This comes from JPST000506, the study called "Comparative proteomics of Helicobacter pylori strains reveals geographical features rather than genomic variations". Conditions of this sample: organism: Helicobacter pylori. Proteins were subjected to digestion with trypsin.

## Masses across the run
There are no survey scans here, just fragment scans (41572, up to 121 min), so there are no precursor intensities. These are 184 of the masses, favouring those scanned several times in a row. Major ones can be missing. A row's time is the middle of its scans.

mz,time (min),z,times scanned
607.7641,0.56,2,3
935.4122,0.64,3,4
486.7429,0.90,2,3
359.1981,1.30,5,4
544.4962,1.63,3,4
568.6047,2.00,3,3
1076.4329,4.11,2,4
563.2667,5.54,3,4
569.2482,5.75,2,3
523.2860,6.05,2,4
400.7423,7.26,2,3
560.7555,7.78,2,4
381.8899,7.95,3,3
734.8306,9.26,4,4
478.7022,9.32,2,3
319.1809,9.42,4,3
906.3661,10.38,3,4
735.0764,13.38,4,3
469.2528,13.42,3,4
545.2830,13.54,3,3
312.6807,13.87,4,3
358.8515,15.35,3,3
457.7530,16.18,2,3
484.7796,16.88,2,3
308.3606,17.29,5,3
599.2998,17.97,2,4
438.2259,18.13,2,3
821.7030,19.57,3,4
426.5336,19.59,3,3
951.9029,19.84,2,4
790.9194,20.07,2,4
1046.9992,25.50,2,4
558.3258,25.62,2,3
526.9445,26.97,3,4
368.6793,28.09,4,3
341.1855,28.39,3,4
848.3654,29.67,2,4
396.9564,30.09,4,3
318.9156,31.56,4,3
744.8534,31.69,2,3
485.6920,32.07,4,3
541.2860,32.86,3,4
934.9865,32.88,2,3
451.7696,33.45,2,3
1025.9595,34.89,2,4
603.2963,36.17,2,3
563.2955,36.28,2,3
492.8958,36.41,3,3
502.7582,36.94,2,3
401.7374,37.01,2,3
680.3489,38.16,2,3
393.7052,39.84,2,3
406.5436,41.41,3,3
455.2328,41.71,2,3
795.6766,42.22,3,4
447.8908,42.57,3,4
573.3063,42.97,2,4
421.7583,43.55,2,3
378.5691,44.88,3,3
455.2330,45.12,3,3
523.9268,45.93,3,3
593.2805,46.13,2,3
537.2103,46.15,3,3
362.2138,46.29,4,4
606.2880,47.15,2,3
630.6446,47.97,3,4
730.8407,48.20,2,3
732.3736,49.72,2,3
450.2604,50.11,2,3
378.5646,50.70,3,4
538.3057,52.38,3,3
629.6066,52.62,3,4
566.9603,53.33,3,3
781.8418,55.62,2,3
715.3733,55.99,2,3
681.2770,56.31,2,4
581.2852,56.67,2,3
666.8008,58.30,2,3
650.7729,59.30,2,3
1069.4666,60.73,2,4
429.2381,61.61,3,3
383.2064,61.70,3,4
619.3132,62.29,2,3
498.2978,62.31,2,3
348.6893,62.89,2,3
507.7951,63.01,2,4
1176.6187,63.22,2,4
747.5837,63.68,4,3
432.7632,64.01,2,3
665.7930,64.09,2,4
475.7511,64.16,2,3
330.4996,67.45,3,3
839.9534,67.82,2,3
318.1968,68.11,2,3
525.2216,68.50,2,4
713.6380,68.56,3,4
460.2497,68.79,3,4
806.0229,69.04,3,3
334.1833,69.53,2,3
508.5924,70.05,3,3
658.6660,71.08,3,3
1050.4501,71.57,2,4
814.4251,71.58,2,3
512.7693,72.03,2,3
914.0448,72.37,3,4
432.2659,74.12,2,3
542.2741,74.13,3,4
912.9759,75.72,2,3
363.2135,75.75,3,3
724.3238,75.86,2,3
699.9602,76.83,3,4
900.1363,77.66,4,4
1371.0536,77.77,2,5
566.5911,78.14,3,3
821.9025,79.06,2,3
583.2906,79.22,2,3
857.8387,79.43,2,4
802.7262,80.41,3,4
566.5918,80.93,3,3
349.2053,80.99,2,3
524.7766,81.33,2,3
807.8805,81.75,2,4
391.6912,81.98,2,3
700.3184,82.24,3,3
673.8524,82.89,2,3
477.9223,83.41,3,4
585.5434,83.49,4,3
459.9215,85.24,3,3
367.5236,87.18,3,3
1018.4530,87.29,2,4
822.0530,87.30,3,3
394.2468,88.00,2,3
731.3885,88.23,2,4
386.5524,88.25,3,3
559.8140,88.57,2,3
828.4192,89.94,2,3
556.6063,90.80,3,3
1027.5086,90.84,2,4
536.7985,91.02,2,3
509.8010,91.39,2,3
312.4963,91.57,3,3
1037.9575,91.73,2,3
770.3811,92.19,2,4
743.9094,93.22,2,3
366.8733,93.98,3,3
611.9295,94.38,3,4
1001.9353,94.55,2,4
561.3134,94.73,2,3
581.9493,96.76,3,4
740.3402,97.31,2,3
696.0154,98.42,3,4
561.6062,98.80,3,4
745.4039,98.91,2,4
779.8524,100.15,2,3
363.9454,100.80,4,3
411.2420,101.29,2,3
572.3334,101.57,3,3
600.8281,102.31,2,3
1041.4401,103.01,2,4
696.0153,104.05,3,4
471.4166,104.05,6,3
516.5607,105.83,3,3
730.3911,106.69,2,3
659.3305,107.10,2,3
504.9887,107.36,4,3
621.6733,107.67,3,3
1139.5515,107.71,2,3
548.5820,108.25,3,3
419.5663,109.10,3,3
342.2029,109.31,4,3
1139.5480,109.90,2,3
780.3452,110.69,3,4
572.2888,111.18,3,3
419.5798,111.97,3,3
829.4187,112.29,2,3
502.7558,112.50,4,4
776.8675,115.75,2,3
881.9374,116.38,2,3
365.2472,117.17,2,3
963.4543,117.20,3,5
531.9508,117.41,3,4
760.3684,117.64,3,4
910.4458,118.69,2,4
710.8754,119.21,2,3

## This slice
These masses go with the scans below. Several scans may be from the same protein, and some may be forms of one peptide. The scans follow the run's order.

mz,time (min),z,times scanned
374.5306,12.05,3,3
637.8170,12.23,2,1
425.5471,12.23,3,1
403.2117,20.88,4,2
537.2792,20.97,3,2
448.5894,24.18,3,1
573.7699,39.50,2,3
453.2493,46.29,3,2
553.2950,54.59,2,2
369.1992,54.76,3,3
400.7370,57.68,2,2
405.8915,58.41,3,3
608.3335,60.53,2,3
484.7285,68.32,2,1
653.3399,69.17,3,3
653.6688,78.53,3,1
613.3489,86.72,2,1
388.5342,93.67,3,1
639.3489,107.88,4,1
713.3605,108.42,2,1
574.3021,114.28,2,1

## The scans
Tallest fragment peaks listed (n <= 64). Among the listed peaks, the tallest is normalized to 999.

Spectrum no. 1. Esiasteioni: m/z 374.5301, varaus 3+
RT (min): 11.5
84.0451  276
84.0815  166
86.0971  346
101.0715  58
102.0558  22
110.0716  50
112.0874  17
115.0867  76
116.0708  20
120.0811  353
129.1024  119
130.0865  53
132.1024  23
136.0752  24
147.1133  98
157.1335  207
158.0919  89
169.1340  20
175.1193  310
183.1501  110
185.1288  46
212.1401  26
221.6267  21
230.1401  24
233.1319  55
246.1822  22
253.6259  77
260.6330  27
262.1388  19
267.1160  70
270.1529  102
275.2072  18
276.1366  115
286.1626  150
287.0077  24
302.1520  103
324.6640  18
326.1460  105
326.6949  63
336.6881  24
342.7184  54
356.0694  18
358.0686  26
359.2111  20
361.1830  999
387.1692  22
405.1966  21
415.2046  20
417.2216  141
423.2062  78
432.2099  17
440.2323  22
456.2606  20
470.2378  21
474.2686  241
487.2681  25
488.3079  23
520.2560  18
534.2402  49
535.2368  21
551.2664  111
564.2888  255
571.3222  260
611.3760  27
Candidate peptides:
* M[Oxidation]KFQPLGER, 99%
Source protein: Co-chaperonin GroES (groES, P0A0R3)
Peak labels: {"imm. E-H2O": 84.0451, "imm. K-NH3": 84.0815, "imm. L/I": 86.0971, "imm. Q": 101.0715, "imm. E": 102.0558, "imm. R-NH3": 112.0874, "imm. F": 120.0811, "y1-NH3+": 158.0919, "y1+": 175.1193, "b2-CH4SO+": 212.1401, "b2+": 276.1366, "y5++": 286.1626, "b5++": 324.6640, "b3-CH4SO+": 359.2111, "y3+": 361.1830, "b3-H2O+": 405.1966, "b3+": 423.2062, "y4-H2O+": 456.2606, "y4+": 474.2686, "b4-CH4SO+": 487.2681, "b4-NH3+": 534.2402, "b4+": 551.2664, "y5+": 571.3222}

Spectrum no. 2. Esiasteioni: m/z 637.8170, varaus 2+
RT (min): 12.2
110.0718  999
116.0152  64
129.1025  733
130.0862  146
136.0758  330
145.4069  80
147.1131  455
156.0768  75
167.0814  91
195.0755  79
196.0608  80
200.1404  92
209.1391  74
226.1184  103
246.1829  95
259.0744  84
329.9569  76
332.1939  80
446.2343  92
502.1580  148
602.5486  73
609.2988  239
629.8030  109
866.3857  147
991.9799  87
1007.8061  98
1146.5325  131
Candidate peptides:
* KGVTYDSDYVK, 90%
Source protein: NAD(P)H-flavin oxidoreductase (frp, A0A377RLW7)
Peak labels: {"y1-H2O+": 129.1025, "y1-NH3+": 130.0862, "imm. Y": 136.0758, "y1+": 147.1131, "y2+": 246.1829, "b8+": 866.3857, "y10+": 1146.5325}

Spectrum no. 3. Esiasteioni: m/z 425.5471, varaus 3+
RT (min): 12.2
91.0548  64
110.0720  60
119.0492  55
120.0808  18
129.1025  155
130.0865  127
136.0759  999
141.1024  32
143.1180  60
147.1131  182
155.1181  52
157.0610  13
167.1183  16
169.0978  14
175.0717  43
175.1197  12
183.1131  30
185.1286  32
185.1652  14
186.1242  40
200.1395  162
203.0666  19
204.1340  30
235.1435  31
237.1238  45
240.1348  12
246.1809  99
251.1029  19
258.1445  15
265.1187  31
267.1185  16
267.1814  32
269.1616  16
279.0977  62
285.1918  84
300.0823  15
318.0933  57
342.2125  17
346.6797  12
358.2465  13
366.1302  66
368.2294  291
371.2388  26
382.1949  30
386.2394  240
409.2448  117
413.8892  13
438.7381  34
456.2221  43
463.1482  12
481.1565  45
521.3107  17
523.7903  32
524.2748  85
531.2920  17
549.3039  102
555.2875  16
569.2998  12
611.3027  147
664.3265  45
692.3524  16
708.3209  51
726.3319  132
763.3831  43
Candidate peptides:
* KGVTYDSDYVK, 99%
Source protein: NAD(P)H-flavin oxidoreductase (frp, A0A377RLW7)
Peak labels: {"y1-H2O+": 129.1025, "y1-NH3+": 130.0865, "imm. Y": 136.0759, "y1+": 147.1131, "b2-NH3+": 169.0978, "DS-CO internal": 175.0717, "b2+": 186.1242, "DS internal": 203.0666, "TY-CO internal": 237.1238, "GVT-H2O internal": 240.1348, "y2+": 246.1809, "YD-CO internal": 251.1029, "GVT internal": 258.1445, "TY internal": 265.1187, "b3-H2O+": 267.1814, "YD internal": 279.0977, "b3+": 285.1918, "DSD-H2O internal": 300.0823, "DSD internal": 318.0933, "a4+": 358.2465, "YDS internal": 366.1302, "b4-H2O+": 368.2294, "b4+": 386.2394, "y3+": 409.2448, "YDSD internal": 481.1565, "a5+": 521.3107, "y4+": 524.2748, "b5-H2O+": 531.2920, "b5+": 549.3039, "y5+": 611.3027, "b6+": 664.3265, "y6-H2O+": 708.3209, "y6+": 726.3319}

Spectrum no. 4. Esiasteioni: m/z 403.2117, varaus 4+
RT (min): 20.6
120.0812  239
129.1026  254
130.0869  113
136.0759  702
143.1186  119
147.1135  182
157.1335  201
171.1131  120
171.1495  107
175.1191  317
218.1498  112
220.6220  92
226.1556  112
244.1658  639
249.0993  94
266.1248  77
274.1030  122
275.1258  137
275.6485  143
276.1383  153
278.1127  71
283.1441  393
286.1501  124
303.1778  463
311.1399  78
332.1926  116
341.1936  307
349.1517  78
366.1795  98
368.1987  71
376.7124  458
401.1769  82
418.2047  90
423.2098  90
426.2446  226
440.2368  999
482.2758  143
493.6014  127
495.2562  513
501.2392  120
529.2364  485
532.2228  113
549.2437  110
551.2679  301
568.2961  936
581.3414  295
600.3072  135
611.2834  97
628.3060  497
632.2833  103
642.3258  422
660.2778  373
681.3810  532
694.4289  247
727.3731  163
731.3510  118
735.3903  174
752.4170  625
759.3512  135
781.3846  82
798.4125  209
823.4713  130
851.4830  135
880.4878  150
Candidate peptides:
* MDREQVVALQHQR, 99%
Source protein: NAD(P)H-flavin oxidoreductase (frp, A0A377RLW7)
Peak labels: {"VA-CO internal": 143.1186, "VA internal": 171.1131, "y1+": 175.1191, "y3++": 220.6220, "QH internal": 266.1248, "y4-NH3++": 276.1383, "y2-NH3+": 286.1501, "y2+": 303.1778, "y5++": 341.1936, "y6-NH3++": 368.1987, "y6++": 376.7124, "DRE internal": 401.1769, "y3-NH3+": 423.2098, "y7++": 426.2446, "y3+": 440.2368, "y12+++": 493.6014, "DREQ internal": 529.2364, "b4+": 532.2228, "y4-NH3+": 551.2679, "y4+": 568.2961, "a5+": 632.2833, "b5+": 660.2778, "y5+": 681.3810, "a6+": 731.3510, "y6-NH3+": 735.3903, "y6+": 752.4170, "b6+": 759.3512, "y7+": 851.4830}

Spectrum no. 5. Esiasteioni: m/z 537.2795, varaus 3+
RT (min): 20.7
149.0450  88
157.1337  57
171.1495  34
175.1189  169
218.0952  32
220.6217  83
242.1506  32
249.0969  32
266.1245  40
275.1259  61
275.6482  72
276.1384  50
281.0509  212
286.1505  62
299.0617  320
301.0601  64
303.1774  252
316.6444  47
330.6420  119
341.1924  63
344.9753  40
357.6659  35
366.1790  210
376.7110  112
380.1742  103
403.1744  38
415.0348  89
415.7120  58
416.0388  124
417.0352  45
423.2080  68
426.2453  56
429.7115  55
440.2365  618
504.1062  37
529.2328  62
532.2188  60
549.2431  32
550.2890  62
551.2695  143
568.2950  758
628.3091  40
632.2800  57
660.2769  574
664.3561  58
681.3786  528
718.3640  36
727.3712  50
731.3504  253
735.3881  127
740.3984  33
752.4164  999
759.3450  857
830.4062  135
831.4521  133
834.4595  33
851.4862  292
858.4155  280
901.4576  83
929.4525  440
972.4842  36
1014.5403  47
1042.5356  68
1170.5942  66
The same neutral mass as scan 4, at another charge and at about the same time. The peaks in common include scan 4's y3++, y4+, y5+, y5++, y6+, y6++, y7+ and y7++.
Candidate peptides:
* MDREQVVALQHQR, 99%
Source protein: NAD(P)H-flavin oxidoreductase (frp, A0A377RLW7)
Peak labels: {"y1+": 175.1189, "y3++": 220.6217, "LQ internal": 242.1506, "QH internal": 266.1245, "y4-NH3++": 276.1384, "y2-NH3+": 286.1505, "y2+": 303.1774, "b5++": 330.6420, "y5++": 341.1924, "y6++": 376.7110, "b6++": 380.1742, "b3+": 403.1744, "y3-NH3+": 423.2080, "y7++": 426.2453, "b7++": 429.7115, "y3+": 440.2365, "DREQ internal": 529.2328, "b4+": 532.2188, "y4-NH3+": 551.2695, "y4+": 568.2950, "a5+": 632.2800, "b5+": 660.2769, "y5-NH3+": 664.3561, "y5+": 681.3786, "b12++": 718.3640, "a6+": 731.3504, "y6-NH3+": 735.3881, "y6+": 752.4164, "b6+": 759.3450, "y7-NH3+": 834.4595, "y7+": 851.4862, "b7+": 858.4155, "a8+": 901.4576, "b8+": 929.4525, "a9+": 1014.5403, "b9+": 1042.5356, "b10+": 1170.5942}

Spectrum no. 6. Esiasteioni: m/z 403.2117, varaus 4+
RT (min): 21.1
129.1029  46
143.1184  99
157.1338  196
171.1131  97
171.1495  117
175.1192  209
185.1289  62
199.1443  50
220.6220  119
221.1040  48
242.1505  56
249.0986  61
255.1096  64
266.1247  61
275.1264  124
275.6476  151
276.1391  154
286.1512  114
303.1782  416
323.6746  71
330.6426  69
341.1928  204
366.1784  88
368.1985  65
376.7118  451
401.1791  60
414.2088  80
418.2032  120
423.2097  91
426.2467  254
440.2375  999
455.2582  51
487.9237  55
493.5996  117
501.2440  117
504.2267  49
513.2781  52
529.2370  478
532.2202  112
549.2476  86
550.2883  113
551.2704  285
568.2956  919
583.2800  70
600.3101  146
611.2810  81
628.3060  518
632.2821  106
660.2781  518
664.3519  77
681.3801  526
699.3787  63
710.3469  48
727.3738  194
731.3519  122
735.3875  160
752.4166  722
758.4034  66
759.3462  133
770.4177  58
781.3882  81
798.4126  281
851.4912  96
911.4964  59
The same precursor as scan 4. Recurring here: that scan's y4+, y5+, y5++, y6+, y6++, y7+, y7++ and y12+++.
Candidate peptides:
* MDREQVVALQHQR, 99%
Source protein: NAD(P)H-flavin oxidoreductase (frp, A0A377RLW7)
Peak labels: {"VA-CO internal": 143.1184, "AL-CO internal": 157.1338, "VA internal": 171.1131, "VV-CO internal": 171.1495, "y1+": 175.1192, "AL internal": 185.1289, "VV internal": 199.1443, "y3++": 220.6220, "LQ internal": 242.1505, "QH internal": 266.1247, "y4-NH3++": 276.1391, "y2-NH3+": 286.1512, "y2+": 303.1782, "b5++": 330.6426, "y5++": 341.1928, "y6-NH3++": 368.1985, "y6++": 376.7118, "DRE internal": 401.1791, "REQ internal": 414.2088, "y3-NH3+": 423.2097, "y7++": 426.2467, "y3+": 440.2375, "y11+++": 455.2582, "y12+++": 493.5996, "a4+": 504.2267, "REQV internal": 513.2781, "DREQ internal": 529.2370, "b4+": 532.2202, "y4-H2O+": 550.2883, "y4-NH3+": 551.2704, "y4+": 568.2956, "a5+": 632.2821, "b5+": 660.2781, "y5-NH3+": 664.3519, "y5+": 681.3801, "a6+": 731.3519, "y6-NH3+": 735.3875, "y6+": 752.4166, "b6+": 759.3462, "y7+": 851.4912}

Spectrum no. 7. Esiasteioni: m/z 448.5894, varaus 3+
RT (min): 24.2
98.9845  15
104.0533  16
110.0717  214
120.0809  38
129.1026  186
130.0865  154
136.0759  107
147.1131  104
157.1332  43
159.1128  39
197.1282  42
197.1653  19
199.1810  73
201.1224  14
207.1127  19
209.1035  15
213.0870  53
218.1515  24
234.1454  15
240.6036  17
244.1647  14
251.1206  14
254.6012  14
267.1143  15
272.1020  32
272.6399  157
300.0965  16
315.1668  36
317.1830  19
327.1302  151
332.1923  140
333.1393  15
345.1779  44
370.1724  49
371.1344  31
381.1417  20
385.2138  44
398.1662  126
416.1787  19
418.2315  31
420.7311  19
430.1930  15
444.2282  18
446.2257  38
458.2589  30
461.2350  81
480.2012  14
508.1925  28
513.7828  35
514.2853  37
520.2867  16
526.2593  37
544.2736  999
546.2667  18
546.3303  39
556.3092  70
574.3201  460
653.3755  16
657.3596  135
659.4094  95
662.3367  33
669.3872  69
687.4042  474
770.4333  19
Candidate peptides:
* KTSSGIIIPDNAK, 99%
Source protein: Co-chaperonin GroES (groES, P0A0R3)
Peak labels: {"y1-H2O+": 129.1026, "y1-NH3+": 130.0865, "y1+": 147.1131, "y2-NH3+": 201.1224, "PD internal": 213.0870, "y2+": 218.1515, "y5++": 272.6399, "y3-NH3+": 315.1668, "b3+": 317.1830, "PDN internal": 327.1302, "y3+": 332.1923, "TSSG internal": 333.1393, "SSGI internal": 345.1779, "PDNA internal": 398.1662, "y4-NH3+": 430.1930, "b5+": 461.2350, "y10++": 514.2853, "y5-H2O+": 526.2593, "y5+": 544.2736, "b6-H2O+": 556.3092, "b6+": 574.3201, "y6+": 657.3596, "a7+": 659.4094, "b7-H2O+": 669.3872, "b7+": 687.4042, "y7+": 770.4333}

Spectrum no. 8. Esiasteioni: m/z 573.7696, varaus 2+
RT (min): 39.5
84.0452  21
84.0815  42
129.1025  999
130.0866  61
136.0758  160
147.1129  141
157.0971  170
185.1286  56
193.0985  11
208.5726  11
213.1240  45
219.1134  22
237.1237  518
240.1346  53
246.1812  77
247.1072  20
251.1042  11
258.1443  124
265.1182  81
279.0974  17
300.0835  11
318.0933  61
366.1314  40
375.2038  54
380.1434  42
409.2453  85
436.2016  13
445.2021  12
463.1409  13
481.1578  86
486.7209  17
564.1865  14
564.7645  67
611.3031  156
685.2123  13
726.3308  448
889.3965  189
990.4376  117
Compared with scan 3, the neutral mass is about 128.09 Da lighter. Shared peaks include that scan's y1+, y2+, y3+, y5+ and y6+. Moved by the same mass: scan 3's b3+ to 157.0971 (b2+ here), b4+ to 258.1443 (b3+ here).
Candidate peptides:
* GVTYDSDYVK, 99%
Source protein: NAD(P)H-flavin oxidoreductase (frp, A0A377RLW7)
Peak labels: {"imm. K-NH3": 84.0815, "a2+": 129.1025, "y1-NH3+": 130.0866, "imm. Y": 136.0758, "y1+": 147.1129, "b2+": 157.0971, "TY-CO internal": 237.1237, "b3-H2O+": 240.1346, "y2+": 246.1812, "TY-H2O internal": 247.1072, "YD-CO internal": 251.1042, "b3+": 258.1443, "TY internal": 265.1182, "YD internal": 279.0974, "DSD-H2O internal": 300.0835, "DSD internal": 318.0933, "YDS internal": 366.1314, "TYD internal": 380.1434, "y3+": 409.2453, "y7++": 445.2021, "YDSD internal": 481.1578, "y8-H2O++": 486.7209, "prec-H2O++": 564.7645, "y5+": 611.3031, "y6+": 726.3308, "y7+": 889.3965, "y8+": 990.4376}

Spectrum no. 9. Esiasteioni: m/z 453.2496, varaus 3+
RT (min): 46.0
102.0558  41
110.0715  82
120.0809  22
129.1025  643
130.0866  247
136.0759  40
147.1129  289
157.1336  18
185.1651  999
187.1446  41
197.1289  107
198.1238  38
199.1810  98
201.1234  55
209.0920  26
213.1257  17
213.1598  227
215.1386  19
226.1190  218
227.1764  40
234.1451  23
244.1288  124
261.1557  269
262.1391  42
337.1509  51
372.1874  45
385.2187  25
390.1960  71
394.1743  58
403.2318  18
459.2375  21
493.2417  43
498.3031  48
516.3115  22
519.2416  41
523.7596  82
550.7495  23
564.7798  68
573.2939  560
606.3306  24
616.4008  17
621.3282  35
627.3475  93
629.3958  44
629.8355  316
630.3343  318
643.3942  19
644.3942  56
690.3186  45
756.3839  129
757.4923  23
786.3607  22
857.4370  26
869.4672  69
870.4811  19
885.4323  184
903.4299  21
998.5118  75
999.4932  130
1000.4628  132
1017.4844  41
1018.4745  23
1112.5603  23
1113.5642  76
Candidate peptides:
* VLVERLEEENK, 99%
Source protein: Co-chaperonin GroES (groES, P0A0R3)
Peak labels: {"imm. E": 102.0558, "y1-H2O+": 129.1025, "y1-NH3+": 130.0866, "y1+": 147.1129, "a2+": 185.1651, "b2+": 213.1598, "y2-NH3+": 244.1288, "y2+": 261.1557, "y3-H2O+": 372.1874, "VER internal": 385.2187, "y3+": 390.1960, "y7++": 459.2375, "LVER internal": 498.3031, "y4+": 519.2416, "y8++": 523.7596, "y9-NH3++": 564.7798, "y9++": 573.2939, "y10-NH3++": 621.3282, "y10++": 629.8355, "y10++ isotope": 630.3343}

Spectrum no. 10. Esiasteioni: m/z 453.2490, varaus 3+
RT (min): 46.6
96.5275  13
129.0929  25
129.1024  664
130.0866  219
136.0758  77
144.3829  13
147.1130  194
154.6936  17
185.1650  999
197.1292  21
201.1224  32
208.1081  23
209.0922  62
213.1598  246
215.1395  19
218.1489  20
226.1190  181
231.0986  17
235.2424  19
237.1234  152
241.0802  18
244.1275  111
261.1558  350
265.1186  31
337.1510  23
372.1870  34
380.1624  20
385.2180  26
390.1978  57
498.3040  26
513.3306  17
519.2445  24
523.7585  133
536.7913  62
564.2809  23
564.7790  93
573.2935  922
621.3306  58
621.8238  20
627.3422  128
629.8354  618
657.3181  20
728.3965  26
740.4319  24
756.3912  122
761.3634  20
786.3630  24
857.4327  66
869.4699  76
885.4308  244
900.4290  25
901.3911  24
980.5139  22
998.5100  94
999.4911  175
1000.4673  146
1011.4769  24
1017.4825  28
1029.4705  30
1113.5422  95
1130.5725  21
Same precursor as scan 9. Recurring here: scan 9's b2+, y1+, y2+, y3+, y4+, y8++, y9++ and y10++.
Candidate peptides:
* VLVERLEEENK, 99%
Source protein: Co-chaperonin GroES (groES, P0A0R3)
Peak labels: {"y1-H2O+": 129.1024, "y1-NH3+": 130.0866, "y1+": 147.1130, "a2+": 185.1650, "b2+": 213.1598, "y2-NH3+": 244.1275, "y2+": 261.1558, "y3-H2O+": 372.1870, "VER internal": 385.2180, "y3+": 390.1978, "LVER internal": 498.3040, "y4+": 519.2445, "y8++": 523.7585, "y9-NH3++": 564.7790, "y9++": 573.2935, "y10++": 629.8354, "y6+": 761.3634}

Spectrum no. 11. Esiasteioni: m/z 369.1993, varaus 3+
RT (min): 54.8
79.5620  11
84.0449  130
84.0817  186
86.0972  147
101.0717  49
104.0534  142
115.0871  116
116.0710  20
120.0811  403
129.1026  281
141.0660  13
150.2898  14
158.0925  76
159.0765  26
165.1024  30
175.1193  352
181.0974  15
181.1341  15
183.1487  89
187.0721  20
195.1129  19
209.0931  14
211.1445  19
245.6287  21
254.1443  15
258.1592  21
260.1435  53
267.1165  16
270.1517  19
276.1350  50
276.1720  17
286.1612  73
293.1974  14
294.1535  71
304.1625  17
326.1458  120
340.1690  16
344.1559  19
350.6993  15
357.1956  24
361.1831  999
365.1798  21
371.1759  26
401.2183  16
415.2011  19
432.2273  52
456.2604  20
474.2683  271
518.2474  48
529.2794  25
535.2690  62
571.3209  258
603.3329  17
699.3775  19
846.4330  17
Against scan 1, the neutral mass is about 15.99 Da lighter. Recurring here: scan 1's y1+, y3+, y4+, y5+ and y5++. Shifted by that mass: scan 1's b2+ to 260.1435, b4+ to 535.2690.
Candidate peptides:
* MKFQPLGER, 98%
Source protein: Co-chaperonin GroES (groES, P0A0R3)
Peak labels: {"imm. E-H2O": 84.0449, "imm. K-NH3": 84.0817, "imm. L/I": 86.0972, "imm. Q": 101.0717, "imm. M": 104.0534, "imm. F": 120.0811, "y1-NH3+": 158.0925, "GE-CO internal": 159.0765, "y1+": 175.1193, "y3++": 181.0974, "PL-CO internal": 183.1487, "GE internal": 187.0721, "PL internal": 211.1445, "b2+": 260.1435, "FQ internal": 276.1350, "KF internal": 276.1720, "y5++": 286.1612, "y2+": 304.1625, "y3-NH3+": 344.1559, "y3+": 361.1831, "y4-H2O+": 456.2604, "y4+": 474.2683, "b4-NH3+": 518.2474, "b4+": 535.2690, "y5+": 571.3209, "y6+": 699.3775}

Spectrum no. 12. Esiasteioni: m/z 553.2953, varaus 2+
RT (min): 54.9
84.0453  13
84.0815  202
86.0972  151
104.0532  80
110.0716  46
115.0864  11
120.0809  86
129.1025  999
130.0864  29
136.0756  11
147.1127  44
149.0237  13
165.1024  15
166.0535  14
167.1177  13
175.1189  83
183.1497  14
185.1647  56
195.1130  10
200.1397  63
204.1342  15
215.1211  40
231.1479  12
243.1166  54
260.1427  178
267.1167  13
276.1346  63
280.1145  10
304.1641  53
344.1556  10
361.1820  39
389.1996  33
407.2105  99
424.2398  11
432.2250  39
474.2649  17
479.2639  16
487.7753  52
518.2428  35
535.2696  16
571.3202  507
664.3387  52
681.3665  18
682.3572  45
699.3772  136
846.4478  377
Same neutral mass as scan 11, at another charge and at about the same time. Shared peaks include scan 11's b2+, b4+, y1+, y2+, y3+, y4+, y5+ and y6+.
Candidate peptides:
* MKFQPLGER, 99%
Source protein: Co-chaperonin GroES (groES, P0A0R3)
Peak labels: {"imm. E-H2O": 84.0453, "imm. K-NH3": 84.0815, "imm. L/I": 86.0972, "imm. M": 104.0532, "imm. F": 120.0809, "y1+": 175.1189, "b2-NH3+": 243.1166, "b2+": 260.1427, "FQ internal": 276.1346, "y2+": 304.1641, "y3-NH3+": 344.1556, "y3+": 361.1820, "b3-H2O+": 389.1996, "b3+": 407.2105, "y4+": 474.2649, "y8-NH3++": 479.2639, "y8++": 487.7753, "b4-NH3+": 518.2428, "b4+": 535.2696, "y5+": 571.3202, "y6-H2O+": 681.3665, "y6-NH3+": 682.3572, "y6+": 699.3772, "y7+": 846.4478}

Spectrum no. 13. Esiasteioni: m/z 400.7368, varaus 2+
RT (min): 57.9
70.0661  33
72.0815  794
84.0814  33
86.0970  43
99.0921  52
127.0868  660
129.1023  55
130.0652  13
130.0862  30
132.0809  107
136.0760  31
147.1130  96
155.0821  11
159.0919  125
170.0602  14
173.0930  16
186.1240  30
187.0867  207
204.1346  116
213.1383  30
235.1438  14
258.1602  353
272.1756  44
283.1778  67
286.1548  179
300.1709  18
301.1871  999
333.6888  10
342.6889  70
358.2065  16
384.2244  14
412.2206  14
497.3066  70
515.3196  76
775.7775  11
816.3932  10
Candidate peptides:
* VWLTPGK, 95%
Source protein: Small ribosomal subunit protein uS9 (rpsI, P66637)
Peak labels: {"imm. P": 70.0661, "imm. V": 72.0815, "imm. K-NH3": 84.0814, "imm. L/I": 86.0970, "PG-CO internal": 127.0868, "y1-H2O+": 129.1023, "y1-NH3+": 130.0862, "y1+": 147.1130, "PG internal": 155.0821, "imm. W": 159.0919, "y2-H2O+": 186.1240, "y2+": 204.1346, "y5++": 258.1602, "WL-CO internal": 272.1756, "y3-H2O+": 283.1778, "b2+": 286.1548, "WL internal": 300.1709, "y3+": 301.1871, "y6-NH3++": 342.6889, "y4-H2O+": 384.2244, "y5-H2O+": 497.3066, "y5+": 515.3196}

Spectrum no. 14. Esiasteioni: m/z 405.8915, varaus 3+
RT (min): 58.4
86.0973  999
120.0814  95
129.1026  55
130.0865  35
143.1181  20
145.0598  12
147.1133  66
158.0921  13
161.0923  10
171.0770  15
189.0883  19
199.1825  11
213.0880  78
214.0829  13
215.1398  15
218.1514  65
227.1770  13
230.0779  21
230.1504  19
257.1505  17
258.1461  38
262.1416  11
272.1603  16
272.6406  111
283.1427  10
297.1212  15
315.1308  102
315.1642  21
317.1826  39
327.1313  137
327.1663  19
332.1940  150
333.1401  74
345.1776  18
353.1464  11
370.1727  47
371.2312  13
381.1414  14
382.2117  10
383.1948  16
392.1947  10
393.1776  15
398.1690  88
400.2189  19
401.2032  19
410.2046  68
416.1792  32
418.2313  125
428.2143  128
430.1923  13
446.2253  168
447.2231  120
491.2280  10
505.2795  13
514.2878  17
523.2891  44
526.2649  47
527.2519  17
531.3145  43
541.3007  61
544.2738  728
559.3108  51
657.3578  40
Relative to scan 7, this peptide measures about 128.09 Da lighter. Shared peaks include that scan's y1+, y2+, y3+, y5+, y5++ and y6+. Shifted by that mass: that scan's b3+ to 189.0883 (b2+ here), b5+ to 333.1401 (b4+ here), b6+ to 446.2253 (b5+ here), b7+ to 559.3108 (b6+ here).
Candidate peptides:
* TSSGIIIPDNAK, 99%
Source protein: Co-chaperonin GroES (groES, P0A0R3)
Peak labels: {"imm. L/I": 86.0973, "y1-H2O+": 129.1026, "y1-NH3+": 130.0865, "SG internal": 145.0598, "y1+": 147.1133, "a2+": 161.0923, "b2-H2O+": 171.0770, "b2+": 189.0883, "II-CO internal": 199.1825, "PD internal": 213.0880, "y2+": 218.1514, "II internal": 227.1770, "DN internal": 230.0779, "SGI internal": 258.1461, "y5++": 272.6406, "b4-H2O+": 315.1308, "y3-NH3+": 315.1642, "PDN internal": 327.1313, "y3+": 332.1940, "b4+": 333.1401, "SSGI internal": 345.1776, "SGII internal": 371.2312, "PDNA internal": 398.1690, "prec-NH3+++": 400.2189, "a5+": 418.2313, "b5-H2O+": 428.2143, "y4-NH3+": 430.1923, "b5+": 446.2253, "y4+": 447.2231, "y5-H2O+": 526.2649, "y5-NH3+": 527.2519, "a6+": 531.3145, "b6-H2O+": 541.3007, "y5+": 544.2738, "b6+": 559.3108, "y6+": 657.3578}

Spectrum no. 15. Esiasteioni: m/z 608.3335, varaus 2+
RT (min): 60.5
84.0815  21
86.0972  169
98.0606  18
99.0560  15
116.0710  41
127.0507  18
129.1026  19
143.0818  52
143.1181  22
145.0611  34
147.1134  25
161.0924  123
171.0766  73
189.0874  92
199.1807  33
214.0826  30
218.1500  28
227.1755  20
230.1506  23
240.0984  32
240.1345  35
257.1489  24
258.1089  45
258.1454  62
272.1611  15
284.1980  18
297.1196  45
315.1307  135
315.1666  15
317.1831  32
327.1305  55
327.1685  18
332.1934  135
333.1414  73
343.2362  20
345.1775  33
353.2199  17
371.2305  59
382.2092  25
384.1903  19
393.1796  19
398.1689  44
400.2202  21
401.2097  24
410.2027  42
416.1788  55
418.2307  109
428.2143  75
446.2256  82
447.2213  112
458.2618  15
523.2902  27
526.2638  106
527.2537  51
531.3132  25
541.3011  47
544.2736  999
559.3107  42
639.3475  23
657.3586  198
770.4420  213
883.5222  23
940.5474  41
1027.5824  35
The same neutral mass as scan 14, at another charge, but 2 min later. Recurring here: scan 14's b5+, b6+, y1+, y2+, y3+, y4+, y5+ and y6+.
Candidate peptides:
* TSSGIIIPDNAK, 99%
Source protein: Co-chaperonin GroES (groES, P0A0R3)
Peak labels: {"imm. K-NH3": 84.0815, "imm. L/I": 86.0972, "SG-H2O internal": 127.0507, "y1-H2O+": 129.1026, "SG internal": 145.0611, "y1+": 147.1134, "a2+": 161.0924, "b2-H2O+": 171.0766, "b2+": 189.0874, "II-CO internal": 199.1807, "y2+": 218.1500, "II internal": 227.1755, "SGI-H2O internal": 240.1345, "b3-H2O+": 258.1089, "SGI internal": 258.1454, "GII internal": 284.1980, "b4-H2O+": 315.1307, "y3-NH3+": 315.1666, "PDN internal": 327.1305, "y3+": 332.1934, "b4+": 333.1414, "SSGI internal": 345.1775, "SGII internal": 371.2305, "PDNA internal": 398.1689, "a5+": 418.2307, "b5-H2O+": 428.2143, "b5+": 446.2256, "y4+": 447.2213, "y5-H2O+": 526.2638, "a6+": 531.3132, "b6-H2O+": 541.3011, "y5+": 544.2736, "b6+": 559.3107, "y6-H2O+": 639.3475, "y6+": 657.3586, "y7+": 770.4420, "y8+": 883.5222, "y9+": 940.5474, "y10+": 1027.5824}

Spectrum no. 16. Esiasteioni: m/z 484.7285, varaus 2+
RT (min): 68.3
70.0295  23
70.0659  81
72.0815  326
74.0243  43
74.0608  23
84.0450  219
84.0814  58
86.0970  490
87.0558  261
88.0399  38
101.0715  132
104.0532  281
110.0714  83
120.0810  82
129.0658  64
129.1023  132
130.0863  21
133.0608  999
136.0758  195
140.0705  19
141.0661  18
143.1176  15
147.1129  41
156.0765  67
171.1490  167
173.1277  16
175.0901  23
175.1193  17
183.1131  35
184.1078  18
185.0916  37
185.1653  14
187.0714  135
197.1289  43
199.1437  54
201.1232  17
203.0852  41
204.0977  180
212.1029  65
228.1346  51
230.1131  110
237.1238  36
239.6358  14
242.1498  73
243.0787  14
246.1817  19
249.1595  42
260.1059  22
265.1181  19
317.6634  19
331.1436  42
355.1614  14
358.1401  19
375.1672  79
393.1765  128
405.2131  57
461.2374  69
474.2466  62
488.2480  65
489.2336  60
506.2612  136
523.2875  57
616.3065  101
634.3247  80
Candidate peptides:
* QTYIQMAN, 99%
Source protein: NAD(P)H-flavin oxidoreductase (frp, A0A377RLW7)
Peak labels: {"imm. T": 74.0608, "imm. Q-NH3": 84.0450, "imm. L/I": 86.0970, "imm. N": 87.0558, "a1+": 101.0715, "imm. M": 104.0532, "y1+": 133.0608, "imm. Y": 136.0758, "MA-CO internal": 175.0901, "y2-NH3+": 187.0714, "MA internal": 203.0852, "y2+": 204.0977, "b2-H2O+": 212.1029, "b2+": 230.1131, "TY-CO internal": 237.1238, "IQ internal": 242.1498, "QM internal": 260.1059, "TY internal": 265.1181, "QMA internal": 331.1436, "b3-H2O+": 375.1672, "b3+": 393.1765, "YIQ internal": 405.2131, "b4-H2O+": 488.2480, "b4-NH3+": 489.2336, "b4+": 506.2612, "b5-H2O+": 616.3065, "b5+": 634.3247}

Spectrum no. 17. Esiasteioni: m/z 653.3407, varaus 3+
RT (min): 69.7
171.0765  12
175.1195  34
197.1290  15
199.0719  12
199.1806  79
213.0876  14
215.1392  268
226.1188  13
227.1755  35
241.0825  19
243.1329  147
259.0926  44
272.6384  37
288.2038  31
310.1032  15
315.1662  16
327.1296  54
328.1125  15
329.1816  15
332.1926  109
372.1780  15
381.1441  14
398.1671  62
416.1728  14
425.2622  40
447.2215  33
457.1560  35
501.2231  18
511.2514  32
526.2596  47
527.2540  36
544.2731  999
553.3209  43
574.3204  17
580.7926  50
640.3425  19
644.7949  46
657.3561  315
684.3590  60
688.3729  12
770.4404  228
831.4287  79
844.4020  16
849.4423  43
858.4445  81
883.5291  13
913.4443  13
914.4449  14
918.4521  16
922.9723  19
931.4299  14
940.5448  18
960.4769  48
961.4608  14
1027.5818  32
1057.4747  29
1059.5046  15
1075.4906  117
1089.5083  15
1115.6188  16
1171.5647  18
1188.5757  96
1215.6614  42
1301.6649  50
Against scan 7, this peptide measures about 614.25 Da heavier. Shared peaks include scan 7's y3+, y5+, y5++, y6+ and y7+. Shifted by that mass: scan 7's b3+ to 931.4299 (b8+ here), b5+ to 1075.4906 (b10+ here), b6+ to 1188.5757 (b11+ here), b7+ to 1301.6649 (b12+ here).
Candidate peptides:
* LEEENKTSSGIIIPDNAK, 99%
Source protein: Co-chaperonin GroES (groES, P0A0R3)
Peak labels: {"II-CO internal": 199.1806, "PD internal": 213.0876, "a2+": 215.1392, "II internal": 227.1755, "EE-H2O internal": 241.0825, "b2+": 243.1329, "EE internal": 259.0926, "y5++": 272.6384, "y3-NH3+": 315.1662, "PDN internal": 327.1296, "y6++": 329.1816, "y3+": 332.1926, "b3+": 372.1780, "PDNA internal": 398.1671, "y4+": 447.2215, "b4+": 501.2231, "y5-H2O+": 526.2596, "y5-NH3+": 527.2540, "y5+": 544.2731, "y6-NH3+": 640.3425, "y6+": 657.3561, "y7+": 770.4404, "b7+": 844.4020, "y16-H2O++": 849.4423, "y16++": 858.4445, "y8+": 883.5291, "b8-H2O+": 913.4443, "y17-NH3++": 914.4449, "y17++": 922.9723, "b8+": 931.4299, "y9+": 940.5448, "y10+": 1027.5818, "b10-H2O+": 1057.4747, "b10+": 1075.4906, "b11-NH3+": 1171.5647, "b11+": 1188.5757, "y12+": 1215.6614, "b12+": 1301.6649}

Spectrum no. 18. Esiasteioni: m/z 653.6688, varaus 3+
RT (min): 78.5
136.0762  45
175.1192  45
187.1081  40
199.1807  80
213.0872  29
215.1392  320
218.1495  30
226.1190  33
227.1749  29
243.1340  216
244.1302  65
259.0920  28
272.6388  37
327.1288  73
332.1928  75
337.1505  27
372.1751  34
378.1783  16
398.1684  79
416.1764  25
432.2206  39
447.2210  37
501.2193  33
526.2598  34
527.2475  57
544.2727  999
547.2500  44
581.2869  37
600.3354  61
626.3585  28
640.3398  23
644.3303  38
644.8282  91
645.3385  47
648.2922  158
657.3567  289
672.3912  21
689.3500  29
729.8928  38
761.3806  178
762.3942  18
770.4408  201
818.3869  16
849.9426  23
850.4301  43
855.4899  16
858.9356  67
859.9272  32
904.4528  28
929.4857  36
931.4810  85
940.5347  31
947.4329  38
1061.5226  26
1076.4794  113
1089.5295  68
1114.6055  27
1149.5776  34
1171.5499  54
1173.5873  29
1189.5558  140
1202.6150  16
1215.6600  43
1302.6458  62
Against scan 17, the neutral mass is about 0.98 Da heavier. Recurring here: scan 17's y3+, y4+, y5+, y5++, y6+, y7+, y9+ and y12+. Shifted by that mass, divided by the ion's charge: that scan's b10+ to 1076.4794, b11+ to 1189.5558, b12+ to 1302.6458, y16++ to 858.9356.
Candidate peptides:
* LEEEN[Deamidated]KTSSGIIIPDNAK, 99%
Source protein: Co-chaperonin GroES (groES, P0A0R3)
Peak labels: {"II-CO internal": 199.1807, "PD internal": 213.0872, "a2+": 215.1392, "y2+": 218.1495, "II internal": 227.1749, "b2+": 243.1340, "N[Deamidated]K internal": 244.1302, "EE internal": 259.0920, "y5++": 272.6388, "PDN internal": 327.1288, "y3+": 332.1928, "b3+": 372.1751, "PDNA internal": 398.1684, "y4+": 447.2210, "b4+": 501.2193, "y5-H2O+": 526.2598, "y5-NH3+": 527.2475, "y5+": 544.2727, "y6+": 657.3567, "y14++": 729.8928, "y7+": 770.4408, "y16-H2O++": 849.9426, "y16-NH3++": 850.4301, "y16++": 858.9356, "y9+": 940.5347, "b10+": 1076.4794, "y11+": 1114.6055, "b11-H2O+": 1171.5499, "b11+": 1189.5558, "y12+": 1215.6600, "b12+": 1302.6458}

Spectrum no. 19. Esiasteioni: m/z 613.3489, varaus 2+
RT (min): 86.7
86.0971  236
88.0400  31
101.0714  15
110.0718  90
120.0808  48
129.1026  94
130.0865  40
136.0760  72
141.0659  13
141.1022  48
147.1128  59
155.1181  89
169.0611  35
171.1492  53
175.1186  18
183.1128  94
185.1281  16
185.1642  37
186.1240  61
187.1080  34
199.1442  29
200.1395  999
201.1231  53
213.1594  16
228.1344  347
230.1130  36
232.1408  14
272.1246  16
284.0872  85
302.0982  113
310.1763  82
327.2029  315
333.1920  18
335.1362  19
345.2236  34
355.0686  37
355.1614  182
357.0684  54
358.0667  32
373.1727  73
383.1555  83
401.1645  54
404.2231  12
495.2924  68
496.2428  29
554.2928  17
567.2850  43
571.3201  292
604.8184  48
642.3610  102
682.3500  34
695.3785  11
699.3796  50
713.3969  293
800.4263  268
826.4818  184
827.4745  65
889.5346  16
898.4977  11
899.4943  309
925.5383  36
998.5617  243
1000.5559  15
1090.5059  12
Candidate peptides:
* KGDVIAFGKYK, 99%
Source protein: a variant or close relative of Co-chaperonin GroES (groES, P0A0R3)
Peak labels: {"imm. L/I": 86.0971, "imm. D": 88.0400, "imm. F": 120.0808, "y1-H2O+": 129.1026, "y1-NH3+": 130.0865, "imm. Y": 136.0760, "y1+": 147.1128, "b2+": 186.1240, "GDV internal": 272.1246, "y2+": 310.1763, "FGK internal": 333.1920, "y4+": 495.2924, "y5+": 642.3610, "y6+": 713.3969, "y7+": 826.4818, "b9-NH3+": 899.4943}

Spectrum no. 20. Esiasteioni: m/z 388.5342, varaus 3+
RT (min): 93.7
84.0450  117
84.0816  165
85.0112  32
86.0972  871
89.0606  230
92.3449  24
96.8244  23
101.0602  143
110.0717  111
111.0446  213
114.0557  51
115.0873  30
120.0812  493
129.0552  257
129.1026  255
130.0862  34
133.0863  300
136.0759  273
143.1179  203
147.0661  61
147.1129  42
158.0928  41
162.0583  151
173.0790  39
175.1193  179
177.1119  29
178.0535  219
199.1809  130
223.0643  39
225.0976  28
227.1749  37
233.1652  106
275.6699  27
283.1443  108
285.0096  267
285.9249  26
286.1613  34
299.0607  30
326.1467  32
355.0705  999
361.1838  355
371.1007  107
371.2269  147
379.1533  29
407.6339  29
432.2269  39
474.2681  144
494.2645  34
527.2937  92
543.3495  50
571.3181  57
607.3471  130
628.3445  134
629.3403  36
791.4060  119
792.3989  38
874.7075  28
Relative to scan 1, the neutral mass is about 42.01 Da heavier. The peaks in common include scan 1's y1+, y3+, y4+, y5+ and y5++.
Candidate peptides:
* [Acetyl]-M[Oxidation]KFQPLGER, 95%
Source protein: Co-chaperonin GroES (groES, P0A0R3)
Peak labels: {"imm. E-H2O": 84.0450, "imm. K-NH3": 84.0816, "imm. L/I": 86.0972, "imm. F": 120.0812, "y1-NH3+": 158.0928, "a1+": 162.0583, "y1+": 175.1193, "y5++": 286.1613, "y3+": 361.1838, "y4+": 474.2681, "y5+": 571.3181}

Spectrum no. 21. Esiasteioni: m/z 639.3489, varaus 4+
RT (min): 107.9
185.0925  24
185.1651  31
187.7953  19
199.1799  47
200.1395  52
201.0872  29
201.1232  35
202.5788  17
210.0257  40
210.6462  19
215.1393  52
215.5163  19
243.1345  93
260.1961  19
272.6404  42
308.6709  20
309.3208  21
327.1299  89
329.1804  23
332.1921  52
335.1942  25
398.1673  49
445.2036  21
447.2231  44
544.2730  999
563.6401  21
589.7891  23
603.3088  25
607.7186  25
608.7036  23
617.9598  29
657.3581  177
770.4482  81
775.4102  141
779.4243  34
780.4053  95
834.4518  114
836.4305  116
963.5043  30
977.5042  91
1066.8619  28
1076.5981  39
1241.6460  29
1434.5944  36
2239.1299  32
Relative to scan 17, the neutral mass is about 596.37 Da heavier. Recurring here: that scan's y3+, y4+, y5+, y5++, y6+, y6++ and y7+.
Candidate peptides:
* VLVERLEEENKTSSGIIIPDNAK, 90%
Source protein: Co-chaperonin GroES (groES, P0A0R3)
Peak labels: {"a2+": 185.1651, "y2-H2O+": 200.1395, "y2-NH3+": 201.1232, "LE-CO internal": 215.1393, "LE internal": 243.1345, "y5++": 272.6404, "PDN internal": 327.1299, "y6++": 329.1804, "y3+": 332.1921, "PDNA internal": 398.1673, "y4+": 447.2231, "y5+": 544.2730, "y6+": 657.3581, "y7+": 770.4482, "b15++": 836.4305}

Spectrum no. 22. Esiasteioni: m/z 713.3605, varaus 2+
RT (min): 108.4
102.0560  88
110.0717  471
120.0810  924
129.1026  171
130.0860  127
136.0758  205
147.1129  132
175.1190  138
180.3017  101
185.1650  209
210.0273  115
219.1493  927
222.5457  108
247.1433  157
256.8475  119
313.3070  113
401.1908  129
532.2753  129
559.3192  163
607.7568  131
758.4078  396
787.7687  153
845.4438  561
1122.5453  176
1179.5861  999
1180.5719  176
Candidate peptides:
* VFGGGYSAQAEALR, 90%
Source protein: Small ribosomal subunit protein uS9 (rpsI, P66637)
Peak labels: {"imm. E": 102.0560, "imm. F": 120.0810, "imm. Y": 136.0758, "y1+": 175.1190, "a2+": 219.1493, "b2+": 247.1433, "y5+": 559.3192, "y7+": 758.4078, "y8+": 845.4438, "y11+": 1122.5453, "y12+": 1179.5861}

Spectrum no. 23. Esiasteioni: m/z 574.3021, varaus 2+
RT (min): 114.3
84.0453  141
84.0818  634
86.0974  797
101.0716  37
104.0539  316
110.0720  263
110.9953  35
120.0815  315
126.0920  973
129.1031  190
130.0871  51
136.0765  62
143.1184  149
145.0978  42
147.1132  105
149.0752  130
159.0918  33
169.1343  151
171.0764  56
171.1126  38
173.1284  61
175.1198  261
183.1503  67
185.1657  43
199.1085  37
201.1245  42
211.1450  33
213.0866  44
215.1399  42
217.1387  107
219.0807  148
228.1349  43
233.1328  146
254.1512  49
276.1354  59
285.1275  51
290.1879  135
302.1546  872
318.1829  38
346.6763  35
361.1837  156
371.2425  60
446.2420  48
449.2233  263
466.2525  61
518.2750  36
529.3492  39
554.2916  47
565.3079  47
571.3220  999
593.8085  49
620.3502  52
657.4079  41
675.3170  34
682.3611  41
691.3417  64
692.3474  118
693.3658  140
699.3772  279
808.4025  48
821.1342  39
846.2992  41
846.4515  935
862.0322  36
Compared with scan 20, the neutral mass is about 15.99 Da lighter. The peaks in common include scan 20's y1+, y3+ and y5+.
Candidate peptides:
* [Acetyl]-MKFQPLGER, 65%
* MK[Acetyl]FQPLGER, 30%
The doubt is over which residue is modified.
Source protein: Co-chaperonin GroES (groES, P0A0R3)
Peak labels (top candidate): {"imm. E-H2O": 84.0453, "imm. K-NH3": 84.0818, "imm. L/I": 86.0974, "imm. Q": 101.0716, "imm. M": 104.0539, "imm. F": 120.0815, "LG-CO internal": 143.1184, "LG internal": 171.1126, "y1+": 175.1198, "PL-CO internal": 183.1503, "PL internal": 211.1450, "FQ internal": 276.1354, "b2-NH3+": 285.1275, "b2+": 302.1546, "y3+": 361.1837, "b3+": 449.2233, "y5-NH3+": 554.2916, "y5+": 571.3220, "y6-NH3+": 682.3611, "y6+": 699.3772, "y7+": 846.4515}

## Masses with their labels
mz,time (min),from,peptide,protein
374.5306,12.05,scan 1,M[Oxidation]KFQPLGER,groES
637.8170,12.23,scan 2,KGVTYDSDYVK,frp
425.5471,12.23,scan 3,KGVTYDSDYVK,frp
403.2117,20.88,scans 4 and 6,MDREQVVALQHQR,frp
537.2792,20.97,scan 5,MDREQVVALQHQR,frp
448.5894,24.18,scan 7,KTSSGIIIPDNAK,groES
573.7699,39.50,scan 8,GVTYDSDYVK,frp
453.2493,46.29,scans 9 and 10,VLVERLEEENK,groES
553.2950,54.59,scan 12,MKFQPLGER,groES
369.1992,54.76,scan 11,MKFQPLGER,groES
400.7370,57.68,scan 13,VWLTPGK,rpsI
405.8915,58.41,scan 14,TSSGIIIPDNAK,groES
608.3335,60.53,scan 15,TSSGIIIPDNAK,groES
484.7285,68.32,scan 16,QTYIQMAN,frp
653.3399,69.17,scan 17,LEEENKTSSGIIIPDNAK,groES
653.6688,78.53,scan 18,LEEEN[Deamidated]KTSSGIIIPDNAK,groES
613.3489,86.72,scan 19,KGDVIAFGKYK,a variant or close relative of groES
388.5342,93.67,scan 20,[Acetyl]-M[Oxidation]KFQPLGER,groES
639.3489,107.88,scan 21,VLVERLEEENKTSSGIIIPDNAK,groES
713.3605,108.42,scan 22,VFGGGYSAQAEALR,rpsI
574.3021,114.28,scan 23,[Acetyl]-MKFQPLGER (site uncertain),groES

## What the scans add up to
- Scans 1, 7, 9, 10, 11, 12, 14, 15, 17, 18, 19, 20, 21 and 23: 7 peptides of Co-chaperonin GroES (groES, P0A0R3) or of its close relatives.
- Scans 2, 3, 4, 5, 6, 8 and 16: 4 peptides of NAD(P)H-flavin oxidoreductase (frp, A0A377RLW7). These scans cover residues 1-13, 87-97 and 141-148 of its 217 residues.
- Scans 13 and 22: 2 peptides of Small ribosomal subunit protein uS9 (rpsI, P66637). These scans cover residues 17-23 and 66-79 of its 129 residues.